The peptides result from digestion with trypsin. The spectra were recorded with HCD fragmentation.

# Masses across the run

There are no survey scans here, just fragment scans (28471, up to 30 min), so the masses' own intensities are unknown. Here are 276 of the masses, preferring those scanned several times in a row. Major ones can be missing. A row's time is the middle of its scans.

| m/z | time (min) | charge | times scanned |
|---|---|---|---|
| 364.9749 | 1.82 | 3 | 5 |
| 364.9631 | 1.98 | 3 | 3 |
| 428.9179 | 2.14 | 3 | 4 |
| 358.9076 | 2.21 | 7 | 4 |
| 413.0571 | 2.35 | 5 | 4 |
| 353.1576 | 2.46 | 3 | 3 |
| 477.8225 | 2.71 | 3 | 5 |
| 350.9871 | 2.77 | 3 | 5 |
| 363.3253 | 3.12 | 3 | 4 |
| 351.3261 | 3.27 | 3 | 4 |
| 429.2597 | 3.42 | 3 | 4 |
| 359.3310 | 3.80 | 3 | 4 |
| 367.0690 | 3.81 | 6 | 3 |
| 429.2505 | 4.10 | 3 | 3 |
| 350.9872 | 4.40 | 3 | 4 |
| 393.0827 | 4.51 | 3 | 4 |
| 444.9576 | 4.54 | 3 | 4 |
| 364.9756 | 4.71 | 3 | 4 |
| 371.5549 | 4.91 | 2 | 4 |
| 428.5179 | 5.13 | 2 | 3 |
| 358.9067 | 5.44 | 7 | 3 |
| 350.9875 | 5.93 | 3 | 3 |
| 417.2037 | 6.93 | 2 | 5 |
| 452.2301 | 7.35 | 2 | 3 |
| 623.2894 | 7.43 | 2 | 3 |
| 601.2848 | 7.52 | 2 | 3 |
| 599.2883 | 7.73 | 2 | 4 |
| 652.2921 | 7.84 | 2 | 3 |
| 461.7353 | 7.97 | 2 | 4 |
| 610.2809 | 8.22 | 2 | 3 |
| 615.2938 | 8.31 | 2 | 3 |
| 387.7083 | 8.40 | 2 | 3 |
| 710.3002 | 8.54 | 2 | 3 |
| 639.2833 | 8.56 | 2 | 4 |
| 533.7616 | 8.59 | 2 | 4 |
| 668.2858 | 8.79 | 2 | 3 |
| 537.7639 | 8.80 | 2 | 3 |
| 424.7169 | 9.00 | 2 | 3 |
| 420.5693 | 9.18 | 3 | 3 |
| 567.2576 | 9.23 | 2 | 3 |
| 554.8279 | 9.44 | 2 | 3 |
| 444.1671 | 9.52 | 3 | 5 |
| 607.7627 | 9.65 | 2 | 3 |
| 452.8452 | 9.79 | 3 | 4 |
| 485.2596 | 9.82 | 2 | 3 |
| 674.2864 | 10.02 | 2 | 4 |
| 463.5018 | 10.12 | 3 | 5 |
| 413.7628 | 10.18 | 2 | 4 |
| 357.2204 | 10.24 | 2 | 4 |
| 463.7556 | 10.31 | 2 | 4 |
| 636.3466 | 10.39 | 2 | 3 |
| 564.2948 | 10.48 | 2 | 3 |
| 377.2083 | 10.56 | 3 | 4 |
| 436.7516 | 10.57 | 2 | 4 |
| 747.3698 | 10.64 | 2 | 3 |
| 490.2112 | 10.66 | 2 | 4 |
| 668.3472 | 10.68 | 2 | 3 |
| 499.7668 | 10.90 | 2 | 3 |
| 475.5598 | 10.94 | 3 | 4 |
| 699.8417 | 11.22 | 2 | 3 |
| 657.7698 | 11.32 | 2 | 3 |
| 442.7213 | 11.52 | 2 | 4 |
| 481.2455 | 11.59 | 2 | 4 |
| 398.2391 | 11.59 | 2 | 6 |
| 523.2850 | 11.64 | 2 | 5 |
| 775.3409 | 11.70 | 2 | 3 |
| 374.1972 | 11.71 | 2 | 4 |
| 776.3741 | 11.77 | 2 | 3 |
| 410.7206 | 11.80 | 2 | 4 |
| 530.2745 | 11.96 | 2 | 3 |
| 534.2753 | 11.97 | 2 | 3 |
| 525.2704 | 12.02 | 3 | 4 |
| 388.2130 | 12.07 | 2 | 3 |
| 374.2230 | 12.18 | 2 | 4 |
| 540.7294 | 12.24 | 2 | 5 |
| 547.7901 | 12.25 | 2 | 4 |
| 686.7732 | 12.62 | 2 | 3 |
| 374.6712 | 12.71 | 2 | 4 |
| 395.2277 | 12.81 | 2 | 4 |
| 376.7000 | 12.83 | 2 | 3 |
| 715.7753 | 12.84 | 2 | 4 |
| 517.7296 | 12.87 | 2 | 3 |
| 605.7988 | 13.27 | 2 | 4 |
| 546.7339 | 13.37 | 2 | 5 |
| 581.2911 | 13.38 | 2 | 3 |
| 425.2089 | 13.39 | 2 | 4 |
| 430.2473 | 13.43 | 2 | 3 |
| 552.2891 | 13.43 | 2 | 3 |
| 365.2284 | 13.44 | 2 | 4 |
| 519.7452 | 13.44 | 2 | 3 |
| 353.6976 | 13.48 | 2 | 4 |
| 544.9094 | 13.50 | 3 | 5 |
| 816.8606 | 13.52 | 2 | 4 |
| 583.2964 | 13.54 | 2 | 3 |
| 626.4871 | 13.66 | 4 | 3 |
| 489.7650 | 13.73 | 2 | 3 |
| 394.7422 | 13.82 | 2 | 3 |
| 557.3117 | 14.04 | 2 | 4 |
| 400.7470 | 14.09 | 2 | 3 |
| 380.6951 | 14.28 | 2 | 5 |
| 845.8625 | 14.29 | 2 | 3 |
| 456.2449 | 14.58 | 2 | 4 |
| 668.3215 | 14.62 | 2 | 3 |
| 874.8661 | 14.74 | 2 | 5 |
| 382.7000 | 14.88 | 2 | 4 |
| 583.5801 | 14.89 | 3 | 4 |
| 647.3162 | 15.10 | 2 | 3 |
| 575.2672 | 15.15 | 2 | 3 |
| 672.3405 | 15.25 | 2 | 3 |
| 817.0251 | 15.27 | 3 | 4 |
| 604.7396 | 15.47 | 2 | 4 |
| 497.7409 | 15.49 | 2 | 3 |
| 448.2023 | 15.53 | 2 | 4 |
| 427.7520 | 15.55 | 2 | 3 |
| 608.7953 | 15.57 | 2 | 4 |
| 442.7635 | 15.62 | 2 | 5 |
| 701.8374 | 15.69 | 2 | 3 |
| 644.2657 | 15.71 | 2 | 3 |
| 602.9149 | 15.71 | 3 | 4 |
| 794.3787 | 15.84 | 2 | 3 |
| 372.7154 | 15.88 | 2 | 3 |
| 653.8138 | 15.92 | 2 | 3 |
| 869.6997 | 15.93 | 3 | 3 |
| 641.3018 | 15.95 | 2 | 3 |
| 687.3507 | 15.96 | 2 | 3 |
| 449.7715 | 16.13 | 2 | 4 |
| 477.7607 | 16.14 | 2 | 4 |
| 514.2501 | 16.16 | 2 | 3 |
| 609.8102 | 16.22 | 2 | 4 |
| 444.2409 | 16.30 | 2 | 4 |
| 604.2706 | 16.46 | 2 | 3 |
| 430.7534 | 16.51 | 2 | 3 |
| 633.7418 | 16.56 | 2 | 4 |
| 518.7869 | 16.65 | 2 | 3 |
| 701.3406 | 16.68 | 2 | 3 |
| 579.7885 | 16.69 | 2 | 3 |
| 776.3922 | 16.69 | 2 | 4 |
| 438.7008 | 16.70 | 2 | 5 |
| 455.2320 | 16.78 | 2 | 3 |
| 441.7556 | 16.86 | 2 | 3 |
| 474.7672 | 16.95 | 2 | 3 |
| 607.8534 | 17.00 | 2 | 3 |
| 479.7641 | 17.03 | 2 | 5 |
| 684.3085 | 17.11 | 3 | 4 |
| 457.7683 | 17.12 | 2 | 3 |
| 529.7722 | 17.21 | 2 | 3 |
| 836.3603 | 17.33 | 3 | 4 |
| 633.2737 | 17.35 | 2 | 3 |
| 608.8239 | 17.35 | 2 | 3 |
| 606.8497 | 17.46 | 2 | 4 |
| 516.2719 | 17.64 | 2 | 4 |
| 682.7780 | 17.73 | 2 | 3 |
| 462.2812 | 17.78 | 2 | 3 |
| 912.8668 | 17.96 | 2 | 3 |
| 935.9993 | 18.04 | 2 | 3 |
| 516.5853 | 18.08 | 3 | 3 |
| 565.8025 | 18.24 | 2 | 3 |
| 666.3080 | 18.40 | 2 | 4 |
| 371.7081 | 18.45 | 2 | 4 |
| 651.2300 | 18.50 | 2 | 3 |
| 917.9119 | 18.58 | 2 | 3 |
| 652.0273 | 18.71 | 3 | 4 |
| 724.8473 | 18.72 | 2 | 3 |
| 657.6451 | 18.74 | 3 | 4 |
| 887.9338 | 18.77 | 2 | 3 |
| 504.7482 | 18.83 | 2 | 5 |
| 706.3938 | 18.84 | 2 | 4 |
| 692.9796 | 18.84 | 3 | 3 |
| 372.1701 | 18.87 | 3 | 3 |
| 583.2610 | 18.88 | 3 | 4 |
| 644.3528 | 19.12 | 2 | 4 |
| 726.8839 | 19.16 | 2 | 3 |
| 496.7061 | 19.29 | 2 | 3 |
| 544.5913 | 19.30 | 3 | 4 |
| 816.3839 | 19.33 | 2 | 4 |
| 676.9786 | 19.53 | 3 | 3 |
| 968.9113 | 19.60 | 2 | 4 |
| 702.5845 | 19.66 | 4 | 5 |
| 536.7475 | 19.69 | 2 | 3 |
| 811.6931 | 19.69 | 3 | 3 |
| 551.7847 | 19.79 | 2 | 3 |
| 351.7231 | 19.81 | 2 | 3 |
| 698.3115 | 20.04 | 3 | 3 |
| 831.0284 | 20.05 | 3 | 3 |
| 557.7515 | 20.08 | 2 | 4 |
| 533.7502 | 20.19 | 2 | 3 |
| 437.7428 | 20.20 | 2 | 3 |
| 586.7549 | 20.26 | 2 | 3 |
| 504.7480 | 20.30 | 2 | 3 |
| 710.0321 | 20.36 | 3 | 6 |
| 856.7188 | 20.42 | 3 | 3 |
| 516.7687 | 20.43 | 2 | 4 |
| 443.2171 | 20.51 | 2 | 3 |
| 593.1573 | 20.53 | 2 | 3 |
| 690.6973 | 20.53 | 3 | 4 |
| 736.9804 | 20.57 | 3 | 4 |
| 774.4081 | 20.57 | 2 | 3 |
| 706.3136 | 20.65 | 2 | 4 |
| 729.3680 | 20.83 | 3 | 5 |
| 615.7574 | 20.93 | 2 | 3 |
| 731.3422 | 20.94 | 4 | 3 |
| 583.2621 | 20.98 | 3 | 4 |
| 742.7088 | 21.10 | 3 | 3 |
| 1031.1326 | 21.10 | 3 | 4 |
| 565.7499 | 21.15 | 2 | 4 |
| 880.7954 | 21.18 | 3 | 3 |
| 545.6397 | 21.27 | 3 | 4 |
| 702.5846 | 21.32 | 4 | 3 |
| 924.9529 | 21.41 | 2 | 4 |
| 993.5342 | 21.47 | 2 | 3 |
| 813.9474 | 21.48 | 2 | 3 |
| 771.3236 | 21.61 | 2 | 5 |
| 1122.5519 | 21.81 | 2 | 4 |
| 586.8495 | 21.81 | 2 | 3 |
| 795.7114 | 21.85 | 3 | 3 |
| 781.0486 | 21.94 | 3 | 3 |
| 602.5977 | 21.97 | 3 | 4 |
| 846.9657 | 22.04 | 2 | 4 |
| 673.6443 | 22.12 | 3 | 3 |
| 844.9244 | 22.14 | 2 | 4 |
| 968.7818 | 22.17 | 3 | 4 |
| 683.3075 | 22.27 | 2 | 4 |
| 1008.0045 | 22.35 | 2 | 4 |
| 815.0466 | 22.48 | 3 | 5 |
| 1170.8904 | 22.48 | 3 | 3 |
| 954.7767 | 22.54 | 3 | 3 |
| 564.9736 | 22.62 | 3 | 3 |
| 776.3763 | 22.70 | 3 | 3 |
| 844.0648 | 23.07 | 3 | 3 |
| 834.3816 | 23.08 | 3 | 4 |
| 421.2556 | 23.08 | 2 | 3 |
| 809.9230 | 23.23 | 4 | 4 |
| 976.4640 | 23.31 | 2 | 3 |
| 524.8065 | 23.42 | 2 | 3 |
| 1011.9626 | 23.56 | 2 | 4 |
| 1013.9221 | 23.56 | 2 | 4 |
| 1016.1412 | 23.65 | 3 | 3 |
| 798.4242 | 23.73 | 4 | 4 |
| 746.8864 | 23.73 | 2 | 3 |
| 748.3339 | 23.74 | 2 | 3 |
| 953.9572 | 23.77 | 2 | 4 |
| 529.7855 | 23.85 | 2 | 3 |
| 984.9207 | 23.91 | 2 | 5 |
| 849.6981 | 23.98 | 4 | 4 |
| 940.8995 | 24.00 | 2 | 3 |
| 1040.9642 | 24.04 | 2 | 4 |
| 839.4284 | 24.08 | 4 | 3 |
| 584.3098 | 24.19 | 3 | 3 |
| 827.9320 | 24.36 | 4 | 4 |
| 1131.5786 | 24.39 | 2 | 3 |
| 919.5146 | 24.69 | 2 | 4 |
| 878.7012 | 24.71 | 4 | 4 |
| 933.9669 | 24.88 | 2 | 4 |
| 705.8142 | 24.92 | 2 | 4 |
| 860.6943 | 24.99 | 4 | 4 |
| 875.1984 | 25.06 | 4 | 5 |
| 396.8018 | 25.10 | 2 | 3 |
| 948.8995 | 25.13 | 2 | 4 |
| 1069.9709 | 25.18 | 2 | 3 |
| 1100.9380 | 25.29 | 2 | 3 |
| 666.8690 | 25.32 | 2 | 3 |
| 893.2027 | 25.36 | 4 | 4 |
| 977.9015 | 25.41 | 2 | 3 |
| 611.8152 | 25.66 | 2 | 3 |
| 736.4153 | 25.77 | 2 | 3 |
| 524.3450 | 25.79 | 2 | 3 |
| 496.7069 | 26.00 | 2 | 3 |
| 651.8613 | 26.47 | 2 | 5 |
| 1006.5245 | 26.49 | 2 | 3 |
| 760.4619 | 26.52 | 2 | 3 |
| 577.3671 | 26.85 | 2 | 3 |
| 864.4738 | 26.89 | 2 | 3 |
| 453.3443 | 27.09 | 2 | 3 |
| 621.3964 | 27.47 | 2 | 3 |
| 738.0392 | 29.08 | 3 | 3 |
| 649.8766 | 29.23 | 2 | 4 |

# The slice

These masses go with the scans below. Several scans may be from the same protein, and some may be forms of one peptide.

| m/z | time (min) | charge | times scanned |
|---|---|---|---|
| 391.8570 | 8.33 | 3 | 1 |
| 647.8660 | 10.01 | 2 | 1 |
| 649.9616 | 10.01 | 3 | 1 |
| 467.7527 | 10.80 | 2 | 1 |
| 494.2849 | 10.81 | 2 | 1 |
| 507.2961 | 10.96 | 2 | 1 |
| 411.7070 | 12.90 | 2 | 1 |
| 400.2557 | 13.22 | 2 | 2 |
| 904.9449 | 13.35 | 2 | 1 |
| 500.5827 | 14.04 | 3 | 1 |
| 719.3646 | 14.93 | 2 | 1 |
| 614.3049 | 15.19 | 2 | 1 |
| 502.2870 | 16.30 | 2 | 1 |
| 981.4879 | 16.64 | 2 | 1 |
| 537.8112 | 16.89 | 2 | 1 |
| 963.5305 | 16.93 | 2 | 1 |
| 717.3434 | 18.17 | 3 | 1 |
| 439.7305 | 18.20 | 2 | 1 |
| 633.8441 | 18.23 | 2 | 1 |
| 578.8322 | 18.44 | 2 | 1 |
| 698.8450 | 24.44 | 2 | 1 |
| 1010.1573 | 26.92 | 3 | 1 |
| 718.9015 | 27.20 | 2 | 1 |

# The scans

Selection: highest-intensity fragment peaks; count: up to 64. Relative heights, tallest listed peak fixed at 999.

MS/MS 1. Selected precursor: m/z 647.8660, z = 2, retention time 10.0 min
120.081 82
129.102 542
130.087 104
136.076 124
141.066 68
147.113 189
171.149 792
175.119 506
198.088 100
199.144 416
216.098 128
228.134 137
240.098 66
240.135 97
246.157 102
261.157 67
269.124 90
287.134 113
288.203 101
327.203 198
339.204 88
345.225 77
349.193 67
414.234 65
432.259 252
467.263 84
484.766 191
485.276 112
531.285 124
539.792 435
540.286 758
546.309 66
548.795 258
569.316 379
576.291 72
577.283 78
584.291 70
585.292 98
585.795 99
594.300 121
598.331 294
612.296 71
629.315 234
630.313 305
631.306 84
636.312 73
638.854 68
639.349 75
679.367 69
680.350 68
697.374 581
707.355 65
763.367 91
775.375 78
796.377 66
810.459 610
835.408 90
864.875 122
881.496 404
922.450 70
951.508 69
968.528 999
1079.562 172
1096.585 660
Peak labels:
y1 +R 175.119
y2 +A 246.157
y3 +V 345.225
y4 +S 432.259
y5 +H 569.316
y6 +Q 697.374
y6(2+) 349.193
y7 +I 810.459
y8 +A 881.496
y9 +S 968.528
y9(2+) 484.766
y10 +Q 1096.585
y10(2+) 548.795
y11(2+) +V 598.331
b2 +VV 199.144
b3 +Q 327.203
b4 +S 414.234
b5 +A 485.276
y6-18 679.367
y6-17 680.350
y9-17 951.508
y10-17 1079.562
y10-18(2+) 539.792
y10-17(2+) 540.286
b5-18 467.263
a2 171.149
parent-18(2+) 638.854
parent-17(2+) 639.349
int QS-18 198.088
int QS 216.098
int VQ 228.134
int QSA-18 269.124
int QSA 287.134
Rank 1: VVQSAIQHSVAR (prob. 99%)

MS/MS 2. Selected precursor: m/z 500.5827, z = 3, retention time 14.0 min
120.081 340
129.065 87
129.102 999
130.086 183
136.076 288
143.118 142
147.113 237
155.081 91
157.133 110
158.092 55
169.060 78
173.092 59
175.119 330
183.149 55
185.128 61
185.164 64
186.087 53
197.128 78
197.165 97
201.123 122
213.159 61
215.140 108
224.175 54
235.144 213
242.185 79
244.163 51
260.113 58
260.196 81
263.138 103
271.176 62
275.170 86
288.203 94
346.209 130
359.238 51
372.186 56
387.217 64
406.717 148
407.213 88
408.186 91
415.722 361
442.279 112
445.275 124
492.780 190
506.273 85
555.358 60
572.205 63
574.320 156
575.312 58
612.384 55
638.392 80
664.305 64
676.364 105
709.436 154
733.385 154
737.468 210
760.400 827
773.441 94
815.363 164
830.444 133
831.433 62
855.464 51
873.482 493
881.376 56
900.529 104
Peak labels:
y1 +R 175.119
y2 +L 288.203
y3 +A 359.238
y4 +M(+15.99) 506.273
y7 +PGL 773.441
y7(2+) 387.217
b2 +LA 185.128
b8 881.376
y1-17 158.092
y2-17 271.176
y4-64 442.279
y5-64 555.358
y6-64 612.384
y7-64 709.436
a2 157.133
Rank 1: LAEHEM(+15.99)PGLM(+15.99)ALR (prob. 90%)

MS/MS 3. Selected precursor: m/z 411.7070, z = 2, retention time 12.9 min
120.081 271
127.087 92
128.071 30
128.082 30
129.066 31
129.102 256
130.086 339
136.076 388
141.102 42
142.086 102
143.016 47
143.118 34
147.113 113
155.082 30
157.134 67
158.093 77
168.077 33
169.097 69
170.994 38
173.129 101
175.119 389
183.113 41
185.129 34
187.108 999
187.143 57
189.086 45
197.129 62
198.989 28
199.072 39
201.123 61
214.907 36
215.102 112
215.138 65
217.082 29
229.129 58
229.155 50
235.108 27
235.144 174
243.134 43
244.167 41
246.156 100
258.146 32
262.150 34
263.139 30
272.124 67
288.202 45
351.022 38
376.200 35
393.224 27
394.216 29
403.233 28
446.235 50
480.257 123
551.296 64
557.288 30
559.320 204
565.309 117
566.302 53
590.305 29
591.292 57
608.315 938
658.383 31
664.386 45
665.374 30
Peak labels:
y1 +R 175.119
y2 +A 246.156
y3 +F 393.224
y4 +S 480.257
y5 +A 551.296
y6 +G 608.315
b2 +DV 215.102
b3 +G 272.124
y1-17 158.093
y2-17 229.129
y3-17 376.200
y6-18 590.305
y6-17 591.292
a2 187.108
int GA 129.066
int SF 235.108
Imm-F 120.081
Rank 1: DVGASFAR (prob. 99%)

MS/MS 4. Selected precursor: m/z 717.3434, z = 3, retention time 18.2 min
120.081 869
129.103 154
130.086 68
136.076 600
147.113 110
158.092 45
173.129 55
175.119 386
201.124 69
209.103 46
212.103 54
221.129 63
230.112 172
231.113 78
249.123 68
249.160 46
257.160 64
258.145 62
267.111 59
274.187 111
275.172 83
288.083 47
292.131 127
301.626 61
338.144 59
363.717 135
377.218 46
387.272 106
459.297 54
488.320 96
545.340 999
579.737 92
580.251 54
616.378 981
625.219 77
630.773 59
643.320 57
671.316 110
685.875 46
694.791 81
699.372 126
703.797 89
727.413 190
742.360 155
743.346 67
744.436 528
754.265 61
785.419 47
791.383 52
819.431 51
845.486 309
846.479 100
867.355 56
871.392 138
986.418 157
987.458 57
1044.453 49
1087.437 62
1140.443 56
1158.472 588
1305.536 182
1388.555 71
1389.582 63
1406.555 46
Peak labels:
y1 +R 175.119
y2 +V 274.187
y3 +L 387.272
y4 +T 488.320
y5 +G 545.340
y6 +A 616.378
y7 +Q 744.436
y8 +T 845.486
b3 +AGY 292.131
b6 +IEH 671.316
b7 +A 742.360
b8 +E 871.392
b9 +D 986.418
b11 +GD 1158.472
b11(2+) 579.737
b12 +F 1305.536
b13(2+) +T 703.797
y1-17 158.092
y2-17 257.160
y7-17 727.413
y7-18(2+) 363.717
b13-18(2+) 694.791
a6 643.320
int HA 209.103
int TQ-18 212.103
int FT-28 221.129
int TQ 230.112
int FT-18 231.113
int FT 249.123
int EH 267.111
int DGD 288.083
int EHA 338.144
Imm-F 120.081
Imm-Y 136.076
Rank 1: AGYIEHAEDGDFTQAGTLVR (prob. 99%)

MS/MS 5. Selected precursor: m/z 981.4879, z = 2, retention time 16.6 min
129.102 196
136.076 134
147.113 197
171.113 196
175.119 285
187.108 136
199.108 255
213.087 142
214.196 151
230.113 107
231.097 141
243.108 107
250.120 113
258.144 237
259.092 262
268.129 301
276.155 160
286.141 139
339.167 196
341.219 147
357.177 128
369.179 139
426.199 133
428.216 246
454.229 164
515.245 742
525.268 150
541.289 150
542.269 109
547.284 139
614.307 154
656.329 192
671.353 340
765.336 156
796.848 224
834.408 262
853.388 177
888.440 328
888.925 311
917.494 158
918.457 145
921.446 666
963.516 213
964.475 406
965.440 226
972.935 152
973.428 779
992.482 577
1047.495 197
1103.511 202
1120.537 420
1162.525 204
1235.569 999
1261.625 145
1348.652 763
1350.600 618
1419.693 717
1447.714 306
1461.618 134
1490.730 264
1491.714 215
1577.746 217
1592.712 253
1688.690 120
Peak labels:
y5 515.245
y6 +R 671.353
y7 +Y 834.408
y8 +S 921.446
y9 +A 992.482
y10 +Q 1120.537
y11 +D 1235.569
y12 +L 1348.652
y13 +A 1419.693
y14 +A 1490.730
y15 +S 1577.746
y17(2+) +PT 888.440
b2 +VS 187.108
b7 614.307
b14 1447.714
y10-17 1103.511
b5-18 454.229
b6-18 525.268
int PT-28 171.113
int PT 199.108
int SAA 230.113
int SPT-18 268.129
int SPT 286.141
int LDQ 357.177
int PGVD 369.179
int ALDQ 428.216
Imm-Y 136.076
Rank 1: VSPTSAALDQASYRPGVDQ (prob. 99%)

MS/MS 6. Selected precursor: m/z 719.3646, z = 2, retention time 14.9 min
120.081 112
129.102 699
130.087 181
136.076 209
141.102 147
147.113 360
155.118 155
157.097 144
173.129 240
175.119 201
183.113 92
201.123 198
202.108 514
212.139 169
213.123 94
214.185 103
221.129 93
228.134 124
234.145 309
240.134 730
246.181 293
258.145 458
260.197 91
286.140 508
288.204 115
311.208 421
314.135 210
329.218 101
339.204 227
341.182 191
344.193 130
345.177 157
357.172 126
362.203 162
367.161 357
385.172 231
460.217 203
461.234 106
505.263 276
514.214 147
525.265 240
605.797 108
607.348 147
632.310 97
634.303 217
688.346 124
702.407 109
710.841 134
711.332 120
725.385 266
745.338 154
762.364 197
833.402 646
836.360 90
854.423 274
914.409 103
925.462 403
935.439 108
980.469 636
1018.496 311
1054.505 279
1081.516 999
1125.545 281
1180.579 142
Peak labels:
y1 +K 147.113
y2 +V 246.181
y5 +GSD 505.263
y6 +E 634.303
y7 +Q 762.364
y8 +A 833.402
y9 +F 980.469
y10 +T 1081.516
y11 +V 1180.579
b2 +VG 157.097
b3 +T 258.145
y1-17 130.087
y7-17 745.338
y12-18(2+) 632.310
b3-18 240.134
b4-18 339.204
a2 129.102
int TV-28 173.129
int TV-18 183.113
int TV 201.123
Imm-F 120.081
Rank 1: VGTVTFAQEGSDVK (prob. 99%)

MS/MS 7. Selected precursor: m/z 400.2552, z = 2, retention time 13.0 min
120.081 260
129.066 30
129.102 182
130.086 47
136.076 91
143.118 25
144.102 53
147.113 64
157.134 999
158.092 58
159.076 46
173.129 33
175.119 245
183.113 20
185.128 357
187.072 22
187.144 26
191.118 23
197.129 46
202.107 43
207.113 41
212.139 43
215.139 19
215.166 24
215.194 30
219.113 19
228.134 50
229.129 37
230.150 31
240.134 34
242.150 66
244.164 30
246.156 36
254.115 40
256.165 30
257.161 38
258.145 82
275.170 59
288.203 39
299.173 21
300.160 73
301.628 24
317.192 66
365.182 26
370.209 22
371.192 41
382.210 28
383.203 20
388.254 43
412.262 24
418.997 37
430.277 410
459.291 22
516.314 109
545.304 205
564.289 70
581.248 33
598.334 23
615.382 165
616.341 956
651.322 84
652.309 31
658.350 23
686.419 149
Peak labels:
y1 +K 147.113
y2 +Q 275.170
y3 +L 388.254
y4 +A 459.291
y4(2+) 230.150
y5 +G 516.314
y6 +V 615.382
y7 +A 686.419
b2 +LA 185.128
b5 +VGA 412.262
y1-18 129.102
y1-17 130.086
y2-18 257.161
y2-17 258.145
a2 157.134
int AVG 228.134
int GAL 242.150
int AVGA 299.173
int GALQ 370.209
Rank 1: LAVGALQK (prob. 99%)

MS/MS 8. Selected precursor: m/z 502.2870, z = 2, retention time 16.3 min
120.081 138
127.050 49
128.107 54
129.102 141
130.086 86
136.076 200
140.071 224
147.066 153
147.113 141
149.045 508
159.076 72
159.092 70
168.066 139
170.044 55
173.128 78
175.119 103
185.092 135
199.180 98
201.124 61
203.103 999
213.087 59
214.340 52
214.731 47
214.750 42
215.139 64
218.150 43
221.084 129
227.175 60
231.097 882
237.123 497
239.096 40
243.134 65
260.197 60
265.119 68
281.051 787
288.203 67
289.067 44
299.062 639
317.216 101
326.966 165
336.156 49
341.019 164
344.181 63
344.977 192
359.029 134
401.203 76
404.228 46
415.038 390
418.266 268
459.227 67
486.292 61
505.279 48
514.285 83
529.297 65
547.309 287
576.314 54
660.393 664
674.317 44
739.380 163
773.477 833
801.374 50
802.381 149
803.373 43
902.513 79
Peak labels:
y1 +K 147.113
y2 +I 260.197
y3 +G 317.216
y4 +T 418.266
y5 +E 547.309
y6 +L 660.393
y7 +I 773.477
y8 +E 902.513
b2 +TE 231.097
b3 +I 344.181
y1-18 129.102
y1-17 130.086
y4-17(2+) 201.124
y5-18 529.297
b2-18 213.087
a2 203.103
int TG 159.076
int IL-28 199.180
int EI-28 215.139
int IL 227.175
int EI 243.134
int LETG 401.203
Rank 1: TEILETGIK (prob. 99%)

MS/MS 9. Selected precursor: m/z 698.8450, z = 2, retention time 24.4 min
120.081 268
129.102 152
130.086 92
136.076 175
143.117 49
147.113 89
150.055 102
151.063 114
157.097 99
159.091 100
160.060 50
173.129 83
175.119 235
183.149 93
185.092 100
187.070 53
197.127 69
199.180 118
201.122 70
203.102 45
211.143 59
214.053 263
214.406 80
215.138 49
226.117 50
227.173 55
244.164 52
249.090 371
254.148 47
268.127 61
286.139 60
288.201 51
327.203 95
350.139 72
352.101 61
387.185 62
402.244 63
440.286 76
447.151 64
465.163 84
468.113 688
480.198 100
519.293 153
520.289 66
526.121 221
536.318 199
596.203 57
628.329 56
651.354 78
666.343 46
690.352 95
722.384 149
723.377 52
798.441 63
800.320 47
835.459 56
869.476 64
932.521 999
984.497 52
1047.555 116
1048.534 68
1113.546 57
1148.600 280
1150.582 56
Peak labels:
y1 +R 175.119
y4 +FLT 536.318
y5 +D 651.354
y6 +A 722.384
y7 +I 835.459
y8 +P 932.521
y9 +D 1047.555
y10 +T 1148.600
b2 +TM(+15.99) 249.090
b3 +T 350.139
b4 +D 465.163
y4-17 519.293
b2-64 185.092
b3-64 286.139
b4-18 447.151
int PI-28 183.149
int AD 187.070
int LT-18 197.127
int PI 211.143
int LT 215.138
Imm-F 120.081
Rank 1: TM(+15.99)TDPIADFLTR (prob. 99%)

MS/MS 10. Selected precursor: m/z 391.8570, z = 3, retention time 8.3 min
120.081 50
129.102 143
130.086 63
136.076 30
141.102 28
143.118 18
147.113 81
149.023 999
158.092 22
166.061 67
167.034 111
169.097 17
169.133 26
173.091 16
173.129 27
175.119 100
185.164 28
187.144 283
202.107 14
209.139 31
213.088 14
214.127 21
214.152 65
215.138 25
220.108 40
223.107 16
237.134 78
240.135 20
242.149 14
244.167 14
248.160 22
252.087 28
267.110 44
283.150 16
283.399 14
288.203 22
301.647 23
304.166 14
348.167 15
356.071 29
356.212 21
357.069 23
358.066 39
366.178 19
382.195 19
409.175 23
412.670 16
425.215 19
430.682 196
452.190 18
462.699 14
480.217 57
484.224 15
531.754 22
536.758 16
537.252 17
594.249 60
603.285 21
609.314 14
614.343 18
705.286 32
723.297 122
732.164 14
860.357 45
Peak labels:
y1 +K 147.113
y2 +T 248.160
y3 +C[+58.0055] 409.175
y5 +GQ 594.249
y6 +E 723.297
y7 +H 860.357
y7(2+) 430.682
y8(2+) +V 480.217
y9(2+) +L 536.758
b2 +TL 215.138
y1-18 129.102
y1-17 130.086
y6-18 705.286
a2 187.144
int VHE-18 348.167
int VHE 366.178
int HEGQ 452.190
Rank 1: TLVHEGQC[+58.0055]TK (prob. 90%)

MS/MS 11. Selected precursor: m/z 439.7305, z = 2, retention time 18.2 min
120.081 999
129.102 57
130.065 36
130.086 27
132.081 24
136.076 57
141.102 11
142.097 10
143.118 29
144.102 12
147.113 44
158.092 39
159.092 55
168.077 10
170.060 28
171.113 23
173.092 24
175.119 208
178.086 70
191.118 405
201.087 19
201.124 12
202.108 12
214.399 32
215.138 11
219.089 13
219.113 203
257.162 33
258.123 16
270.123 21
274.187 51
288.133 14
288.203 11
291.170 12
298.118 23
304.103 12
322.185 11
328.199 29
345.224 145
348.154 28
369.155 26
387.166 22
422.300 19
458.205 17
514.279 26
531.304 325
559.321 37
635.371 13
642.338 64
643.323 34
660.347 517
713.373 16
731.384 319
Peak labels:
y1 +R 175.119
y2 +V 274.187
y3 +A 345.224
y4 +W 531.304
y5 +E 660.347
y6 +A 731.384
b2 +FA 219.113
b3 +E 348.154
y1-17 158.092
y2-17 257.162
y3-17 328.199
y4-17 514.279
y5-18 642.338
y5-17 643.323
y6-18 713.373
a2 191.118
int AV-28 143.118
int AV 171.113
int AE-28 173.092
int AE 201.087
int WA 258.123
int AEW-18 369.155
int AEW 387.166
int AEWA 458.205
Imm-F 120.081
Imm-W 159.092
Rank 1: FAEWAVR (prob. 99%)

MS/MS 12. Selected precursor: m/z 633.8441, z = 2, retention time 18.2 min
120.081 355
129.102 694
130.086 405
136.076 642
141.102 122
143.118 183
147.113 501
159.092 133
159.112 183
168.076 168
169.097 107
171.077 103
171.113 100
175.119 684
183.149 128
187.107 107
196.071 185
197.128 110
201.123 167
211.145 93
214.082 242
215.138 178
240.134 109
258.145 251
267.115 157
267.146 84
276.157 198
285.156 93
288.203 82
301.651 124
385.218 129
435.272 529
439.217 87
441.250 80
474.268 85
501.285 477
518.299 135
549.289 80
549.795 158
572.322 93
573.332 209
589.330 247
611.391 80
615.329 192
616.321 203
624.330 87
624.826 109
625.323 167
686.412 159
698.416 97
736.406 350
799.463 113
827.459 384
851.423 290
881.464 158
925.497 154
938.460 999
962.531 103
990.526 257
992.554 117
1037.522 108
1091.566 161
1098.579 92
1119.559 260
Peak labels:
y1 +K 147.113
y2 +E 276.157
y3 +Y 439.217
y7 881.464
b3 +RID 385.218
b5 +IL 611.391
b6 +S 698.416
b7 +E 827.459
b8 +Y 990.526
b9 +E 1119.559
y1-18 129.102
y1-17 130.086
y2-18 258.145
y9-18 1091.566
a7 799.463
a8 962.531
parent-18(2+) 624.330
parent-17(2+) 624.826
Imm-Y 136.076
parent-17(2+) 13C 625.323
Rank 1: RIDILSEYEK isolated at M+1 (prob. 99%)

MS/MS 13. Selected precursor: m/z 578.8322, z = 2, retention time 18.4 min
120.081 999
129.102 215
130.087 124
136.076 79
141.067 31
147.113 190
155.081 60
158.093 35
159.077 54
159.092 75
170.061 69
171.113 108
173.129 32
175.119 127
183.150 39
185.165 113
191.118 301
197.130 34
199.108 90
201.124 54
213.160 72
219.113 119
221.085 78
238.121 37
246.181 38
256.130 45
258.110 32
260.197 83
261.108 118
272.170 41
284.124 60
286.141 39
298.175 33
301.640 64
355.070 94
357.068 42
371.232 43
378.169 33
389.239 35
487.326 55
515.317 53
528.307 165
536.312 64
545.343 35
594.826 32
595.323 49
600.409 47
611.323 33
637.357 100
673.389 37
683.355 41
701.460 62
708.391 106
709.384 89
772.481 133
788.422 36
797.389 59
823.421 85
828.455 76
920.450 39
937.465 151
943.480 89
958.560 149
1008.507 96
Peak labels:
y1 +K 147.113
y2 +V 246.181
y5 +GAL 487.326
y6 +I 600.409
y7 +T 701.460
y10 +GEA 958.560
y11(2+) +P 528.307
b2 +TP 199.108
b3 +G 256.130
y1-18 129.102
y1-17 130.087
b3-18 238.121
a2 171.113
int GEA 258.110
int PGE 284.124
Rank 1: TPGEATIGALVK (prob. 99%)

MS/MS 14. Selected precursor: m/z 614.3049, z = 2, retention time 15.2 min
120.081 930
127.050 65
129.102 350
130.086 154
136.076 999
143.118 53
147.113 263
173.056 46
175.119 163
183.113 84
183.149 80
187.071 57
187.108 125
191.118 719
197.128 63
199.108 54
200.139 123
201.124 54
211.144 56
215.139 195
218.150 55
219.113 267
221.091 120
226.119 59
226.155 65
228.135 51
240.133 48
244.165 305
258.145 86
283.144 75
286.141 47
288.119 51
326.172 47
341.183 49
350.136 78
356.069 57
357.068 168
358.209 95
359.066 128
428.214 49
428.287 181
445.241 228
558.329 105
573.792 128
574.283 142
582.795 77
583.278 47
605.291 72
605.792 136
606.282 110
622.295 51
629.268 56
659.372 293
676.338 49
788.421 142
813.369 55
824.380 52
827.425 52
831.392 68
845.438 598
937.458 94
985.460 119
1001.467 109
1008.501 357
Peak labels:
y1 +K 147.113
y2 +P 244.165
y3 +N 358.209
y4 +S 445.241
y5 +I 558.329
y6 +T 659.372
y7 +E 788.421
y8 +G 845.438
y9 +Y 1008.501
b2 +AF 219.113
y1-18 129.102
y1-17 130.086
y2-18 226.155
y3-17 341.183
y4-17 428.214
y8-18 827.425
a2 191.118
parent-17(2+) 605.291
int IS-18 183.113
int GE 187.071
int TI-18 197.128
int IS 201.124
int TI 215.139
int YG 221.091
int GET 288.119
int YGE 350.136
Imm-F 120.081
Imm-Y 136.076
parent-17(2+) 13C 605.792
Rank 1: AFYGETISNPK isolated at M+1 (prob. 99%)

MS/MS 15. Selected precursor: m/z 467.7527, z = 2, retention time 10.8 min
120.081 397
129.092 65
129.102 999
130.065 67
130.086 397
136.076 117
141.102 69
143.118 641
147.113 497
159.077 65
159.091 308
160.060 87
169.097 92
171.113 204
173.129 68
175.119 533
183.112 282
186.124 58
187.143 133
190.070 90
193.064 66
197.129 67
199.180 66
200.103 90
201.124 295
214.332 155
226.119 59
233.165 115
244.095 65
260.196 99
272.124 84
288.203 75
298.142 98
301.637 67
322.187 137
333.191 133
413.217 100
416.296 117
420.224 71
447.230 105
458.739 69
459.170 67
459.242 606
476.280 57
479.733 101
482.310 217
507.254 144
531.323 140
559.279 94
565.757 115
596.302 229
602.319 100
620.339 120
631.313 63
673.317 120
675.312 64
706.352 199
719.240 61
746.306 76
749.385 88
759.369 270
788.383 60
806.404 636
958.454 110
Peak labels:
y1 +K 147.113
y2 +W 333.191
y3 +S 420.224
y4 +S 507.254
y5 +I 620.339
y6 +E 749.385
y7 +G 806.404
b2 +KG 186.124
b6 602.319
b7 +W 788.383
y1-18 129.102
y1-17 130.086
b2-17 169.097
b3-17 298.142
parent-17(2+) 459.242
Imm-W 159.091
Rank 1: KGEISSWK (prob. 99%)

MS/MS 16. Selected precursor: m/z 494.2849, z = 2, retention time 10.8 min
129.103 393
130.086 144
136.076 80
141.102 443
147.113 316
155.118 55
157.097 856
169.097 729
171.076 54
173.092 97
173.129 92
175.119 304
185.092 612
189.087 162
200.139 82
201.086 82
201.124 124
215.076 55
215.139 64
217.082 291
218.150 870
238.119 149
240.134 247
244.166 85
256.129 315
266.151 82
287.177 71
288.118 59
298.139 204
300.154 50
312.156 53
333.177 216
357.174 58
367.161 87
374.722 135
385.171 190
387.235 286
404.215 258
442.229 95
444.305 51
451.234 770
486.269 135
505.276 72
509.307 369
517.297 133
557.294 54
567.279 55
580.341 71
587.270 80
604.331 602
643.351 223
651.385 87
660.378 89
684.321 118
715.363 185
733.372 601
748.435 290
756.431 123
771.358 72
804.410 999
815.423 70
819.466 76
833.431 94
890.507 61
Peak labels:
y1 +K 147.113
y2 +P 244.166
y5 +PPA 509.307
y6 +A 580.341
y7 +A 651.385
y8 +P 748.435
y8(2+) 374.722
y9 +A 819.466
y10 +A 890.507
b2 +PA 169.097
b3 +A 240.134
y1-18 129.103
y1-17 130.086
a2 141.102
int APP 266.151
int PAAPPA 505.276
Rank 1: PAAPAAPPAPK (prob. 99%)

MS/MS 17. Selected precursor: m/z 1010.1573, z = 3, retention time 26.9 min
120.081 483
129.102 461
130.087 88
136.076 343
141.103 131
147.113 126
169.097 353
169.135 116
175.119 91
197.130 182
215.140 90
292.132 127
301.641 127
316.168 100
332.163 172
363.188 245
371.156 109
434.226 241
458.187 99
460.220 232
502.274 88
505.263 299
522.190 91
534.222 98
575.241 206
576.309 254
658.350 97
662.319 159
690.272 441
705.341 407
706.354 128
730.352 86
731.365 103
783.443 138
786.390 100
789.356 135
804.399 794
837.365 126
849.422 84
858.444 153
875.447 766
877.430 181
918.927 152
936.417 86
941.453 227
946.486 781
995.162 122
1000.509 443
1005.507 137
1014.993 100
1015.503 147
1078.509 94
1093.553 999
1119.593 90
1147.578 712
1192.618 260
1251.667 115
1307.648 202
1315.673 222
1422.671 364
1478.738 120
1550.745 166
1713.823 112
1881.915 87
Peak labels:
y1 +K 147.113
y3 +SE 363.188
y4 +A 434.226
y5 +A 505.263
y6 +A 576.309
y7 +E 705.341
y9 +AV 875.447
y10 +A 946.486
y11 +F 1093.553
y12 +V 1192.618
y13 +D 1307.648
y14 +D 1422.671
y15 +Q 1550.745
y16 +Y 1713.823
y18 +PA 1881.915
y18(2+) 941.453
y19(2+) +F 1014.993
b8 804.399
b10 +PV 1000.509
b11 +F 1147.578
b13 +PA 1315.673
b13(2+) 658.350
b14 +Y 1478.738
b17(2+) +QDD 918.927
y1-18 129.102
y1-17 130.087
b8-18 786.390
b14-17(2+) 731.365
a11 1119.593
int PA-28 141.103
int PA 169.097
int PV-28 169.135
int PV 197.130
int YQ 292.132
int FPA 316.168
int PAY 332.163
int PTGD 371.156
int QDDV 458.187
int PAYQ 460.220
int PTGDY 534.222
int PAYQDD 690.272
Imm-F 120.081
Imm-Y 136.076
y19(2+) 13C 1015.503
Rank 1: AAKPTGDYPVFPAYQDDVFAAVEAAASEK (prob. 99%)

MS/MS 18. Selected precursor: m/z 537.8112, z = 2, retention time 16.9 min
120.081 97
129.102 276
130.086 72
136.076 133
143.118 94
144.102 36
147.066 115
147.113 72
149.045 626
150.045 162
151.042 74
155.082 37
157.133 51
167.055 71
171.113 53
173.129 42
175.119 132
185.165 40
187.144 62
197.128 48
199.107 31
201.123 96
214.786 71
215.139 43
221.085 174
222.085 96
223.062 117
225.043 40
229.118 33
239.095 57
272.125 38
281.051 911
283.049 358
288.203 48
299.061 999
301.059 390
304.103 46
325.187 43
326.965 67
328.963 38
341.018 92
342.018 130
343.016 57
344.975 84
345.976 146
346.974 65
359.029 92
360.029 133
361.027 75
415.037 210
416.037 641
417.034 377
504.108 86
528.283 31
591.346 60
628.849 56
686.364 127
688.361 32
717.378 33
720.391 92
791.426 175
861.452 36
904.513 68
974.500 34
Peak labels:
y1 +R 175.119
y5 591.346
y6 +E 720.391
y7 +A 791.426
y8 +I 904.513
b2 +GI 171.113
a2 143.118
Rank 1: GIIAETTLTR (prob. 90%)

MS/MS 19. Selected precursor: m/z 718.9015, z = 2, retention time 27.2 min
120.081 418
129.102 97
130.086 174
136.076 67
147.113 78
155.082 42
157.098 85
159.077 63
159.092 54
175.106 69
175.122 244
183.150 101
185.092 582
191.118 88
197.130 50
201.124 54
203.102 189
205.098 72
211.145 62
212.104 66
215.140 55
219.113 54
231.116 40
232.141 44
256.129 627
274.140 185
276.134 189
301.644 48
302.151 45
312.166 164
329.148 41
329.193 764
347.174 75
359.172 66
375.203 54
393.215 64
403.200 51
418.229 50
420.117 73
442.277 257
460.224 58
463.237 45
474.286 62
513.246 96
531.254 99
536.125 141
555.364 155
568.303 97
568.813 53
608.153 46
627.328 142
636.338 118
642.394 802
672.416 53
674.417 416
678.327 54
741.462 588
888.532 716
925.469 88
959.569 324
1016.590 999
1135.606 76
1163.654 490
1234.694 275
Peak labels:
y1 +R 175.122
y2 +G 232.141
y3 +P 329.193
y4 +L 442.277
y5 +L 555.364
y6 +S 642.394
y7 +V 741.462
y8 +F 888.532
y9 +A 959.569
y10 +G 1016.590
y11 +F 1163.654
y12 +A 1234.694
b2 +TT 203.102
b3 +A 274.140
y3-17 312.166
b2-18 185.092
b3-18 256.129
b4-18 403.200
b5-18 460.224
b6-18 531.254
b7-18 678.327
a2 175.106
int PG 155.082
int LP-28 183.150
int AF-28 191.118
int SL 201.124
int FG 205.098
int LP 211.145
int AF 219.113
int AFG 276.134
int AFGA 347.174
int GAFV 375.203
Imm-F 120.081
Rank 1: TTAFGAFVSLLPGR (prob. 99%)

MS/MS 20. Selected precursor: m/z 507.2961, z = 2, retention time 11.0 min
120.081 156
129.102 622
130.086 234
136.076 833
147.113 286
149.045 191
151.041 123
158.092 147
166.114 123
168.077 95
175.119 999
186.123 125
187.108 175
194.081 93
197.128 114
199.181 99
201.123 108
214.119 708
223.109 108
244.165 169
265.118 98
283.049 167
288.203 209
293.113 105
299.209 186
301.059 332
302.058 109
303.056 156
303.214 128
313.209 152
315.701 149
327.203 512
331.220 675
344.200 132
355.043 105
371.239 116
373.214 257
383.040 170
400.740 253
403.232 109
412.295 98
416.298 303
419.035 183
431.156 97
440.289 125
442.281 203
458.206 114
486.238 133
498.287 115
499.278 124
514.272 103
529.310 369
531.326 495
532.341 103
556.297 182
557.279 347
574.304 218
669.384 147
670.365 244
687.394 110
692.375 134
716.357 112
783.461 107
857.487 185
Peak labels:
y1 +R 175.119
y2 +R 331.220
y5 +AGD 574.304
y6 +I 687.394
y6(2+) 344.200
y7(2+) +L 400.740
b3 +GGV 214.119
b4 +L 327.203
b5 +I 440.289
y1-17 158.092
y2-18 313.209
y4-17 486.238
y5-18 556.297
y5-17 557.279
y6-18 669.384
y6-17 670.365
a3 186.123
a4 299.209
a5 412.295
parent-18(2+) 498.287
Rank 1: GGVLIAGDRR (prob. 50%); alternatively GGVLLAGDRR (prob. 50%)

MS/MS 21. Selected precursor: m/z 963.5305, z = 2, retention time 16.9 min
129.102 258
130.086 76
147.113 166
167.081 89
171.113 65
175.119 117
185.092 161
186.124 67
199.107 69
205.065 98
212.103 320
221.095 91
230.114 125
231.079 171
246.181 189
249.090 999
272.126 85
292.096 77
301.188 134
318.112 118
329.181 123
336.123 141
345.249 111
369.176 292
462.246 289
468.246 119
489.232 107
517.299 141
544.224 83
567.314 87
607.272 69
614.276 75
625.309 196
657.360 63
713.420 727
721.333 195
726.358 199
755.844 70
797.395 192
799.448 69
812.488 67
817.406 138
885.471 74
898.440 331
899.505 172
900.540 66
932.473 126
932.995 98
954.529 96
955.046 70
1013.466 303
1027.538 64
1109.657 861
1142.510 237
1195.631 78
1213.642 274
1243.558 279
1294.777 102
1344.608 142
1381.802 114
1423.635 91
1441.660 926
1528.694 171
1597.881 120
Peak labels:
y1 +K 147.113
y2 +V 246.181
y3 +V 345.249
y5 +GD 517.299
y7 +PV 713.420
y8 +V 812.488
y11 +PIS 1109.657
y13 +GK 1294.777
y14 +S 1381.802
y16 +TD 1597.881
y16(2+) 799.448
b3 +GTA 230.114
b4 +V 329.181
b9 817.406
b11 +PI 1027.538
b13 +SV 1213.642
y1-18 129.102
y1-17 130.086
b3-18 212.103
b7-18 614.276
b13-18 1195.631
a4 301.188
parent-18(2+) 954.529
int VGD 272.126
int PVGD 369.176
int PVGDV 468.246
int PVGDVV 567.314
Rank 1: GTAVTDSGKPISVPVGDVVK (prob. 99%)

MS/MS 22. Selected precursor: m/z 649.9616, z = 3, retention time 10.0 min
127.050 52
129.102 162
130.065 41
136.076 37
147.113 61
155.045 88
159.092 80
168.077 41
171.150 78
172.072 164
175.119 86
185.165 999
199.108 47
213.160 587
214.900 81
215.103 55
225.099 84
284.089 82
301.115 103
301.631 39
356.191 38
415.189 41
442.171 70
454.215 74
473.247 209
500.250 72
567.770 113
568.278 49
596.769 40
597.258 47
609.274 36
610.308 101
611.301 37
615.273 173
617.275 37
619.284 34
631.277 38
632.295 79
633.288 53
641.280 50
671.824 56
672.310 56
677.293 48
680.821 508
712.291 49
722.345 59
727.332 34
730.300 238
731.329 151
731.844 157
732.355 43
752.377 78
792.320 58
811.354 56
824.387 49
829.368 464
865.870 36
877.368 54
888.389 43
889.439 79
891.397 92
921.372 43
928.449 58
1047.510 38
Peak labels:
y1 +R 175.119
y4 +PNS 473.247
y5 +H 610.308
y7 +AA 752.377
y8 +H 889.439
y10 +GT 1047.510
y11(2+) +S 567.770
y12(2+) +E 632.295
y13(2+) +P 680.821
y15(2+) +WT 824.387
b2 +GN 172.072
b3 +E 301.115
y13-17(2+) 672.310
y14-18(2+) 722.345
b2-17 155.045
b3-17 284.089
Imm-W 159.092
Rank 1: GNEWTPESGTHAAHPNSR (prob. 99%)

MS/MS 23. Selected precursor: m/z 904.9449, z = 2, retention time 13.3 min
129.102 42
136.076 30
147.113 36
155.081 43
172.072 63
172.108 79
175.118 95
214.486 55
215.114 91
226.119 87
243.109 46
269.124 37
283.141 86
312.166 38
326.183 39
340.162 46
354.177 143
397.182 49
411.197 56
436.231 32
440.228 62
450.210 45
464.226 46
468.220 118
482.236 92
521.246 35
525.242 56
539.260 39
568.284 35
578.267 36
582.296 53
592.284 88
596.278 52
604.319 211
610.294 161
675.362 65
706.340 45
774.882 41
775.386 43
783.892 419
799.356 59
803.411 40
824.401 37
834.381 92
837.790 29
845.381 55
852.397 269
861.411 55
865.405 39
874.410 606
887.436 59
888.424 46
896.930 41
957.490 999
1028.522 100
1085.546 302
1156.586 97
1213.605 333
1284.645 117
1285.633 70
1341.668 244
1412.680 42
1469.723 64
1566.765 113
Peak labels:
y1 +R 175.118
y4 +GGF 436.231
y6 +PA 604.319
y7 +A 675.362
y9 +GA 803.411
y11 +PG 957.490
y12 +A 1028.522
y13 +G 1085.546
y14 +A 1156.586
y15 +G 1213.605
y16 +A 1284.645
y17 +G 1341.668
y19 +GA 1469.723
y20 +P 1566.765
y20(2+) 783.892
b3 +GGG 172.072
b4 +A 243.109
b5 +P 340.162
b6 +G 397.182
b7 +A 468.220
b8 +G 525.242
b9 +A 596.278
b13 852.397
y20-17(2+) 775.386
b7-18 450.210
b9-18 578.267
b13-18 834.381
a4 215.114
a5 312.166
a7 440.228
a9 568.284
a13 824.401
int PG 155.081
int GAP 226.119
int GGAP 283.141
int PGAGA 354.177
int PGAGAG 411.197
Rank 1: GGGAPGAGAGAGAPGGAAPAGGFR (prob. 99%)

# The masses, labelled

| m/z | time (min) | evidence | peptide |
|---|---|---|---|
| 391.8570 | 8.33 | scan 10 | TLVHEGQC[+58.0055]TK |
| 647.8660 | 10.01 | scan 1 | VVQSAIQHSVAR |
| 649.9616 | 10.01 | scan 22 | GNEWTPESGTHAAHPNSR |
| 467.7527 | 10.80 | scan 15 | KGEISSWK |
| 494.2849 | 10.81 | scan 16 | PAAPAAPPAPK |
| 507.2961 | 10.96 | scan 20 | GGVLIAGDRR (I or L uncertain) |
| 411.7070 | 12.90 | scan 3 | DVGASFAR |
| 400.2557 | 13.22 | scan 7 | LAVGALQK |
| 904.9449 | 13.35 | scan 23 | GGGAPGAGAGAGAPGGAAPAGGFR |
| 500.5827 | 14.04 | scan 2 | LAEHEM(+15.99)PGLM(+15.99)ALR |
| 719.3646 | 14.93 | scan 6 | VGTVTFAQEGSDVK |
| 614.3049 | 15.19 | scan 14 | AFYGETISNPK isolated at M+1 |
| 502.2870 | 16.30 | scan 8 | TEILETGIK |
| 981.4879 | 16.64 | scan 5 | VSPTSAALDQASYRPGVDQ |
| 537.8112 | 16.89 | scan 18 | GIIAETTLTR |
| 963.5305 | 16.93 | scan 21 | GTAVTDSGKPISVPVGDVVK |
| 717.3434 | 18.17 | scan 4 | AGYIEHAEDGDFTQAGTLVR |
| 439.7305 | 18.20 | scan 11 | FAEWAVR |
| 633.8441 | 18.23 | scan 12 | RIDILSEYEK isolated at M+1 |
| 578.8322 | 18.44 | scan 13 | TPGEATIGALVK |
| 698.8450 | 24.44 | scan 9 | TM(+15.99)TDPIADFLTR |
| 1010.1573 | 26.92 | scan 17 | AAKPTGDYPVFPAYQDDVFAAVEAAASEK |
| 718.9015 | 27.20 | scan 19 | TTAFGAFVSLLPGR |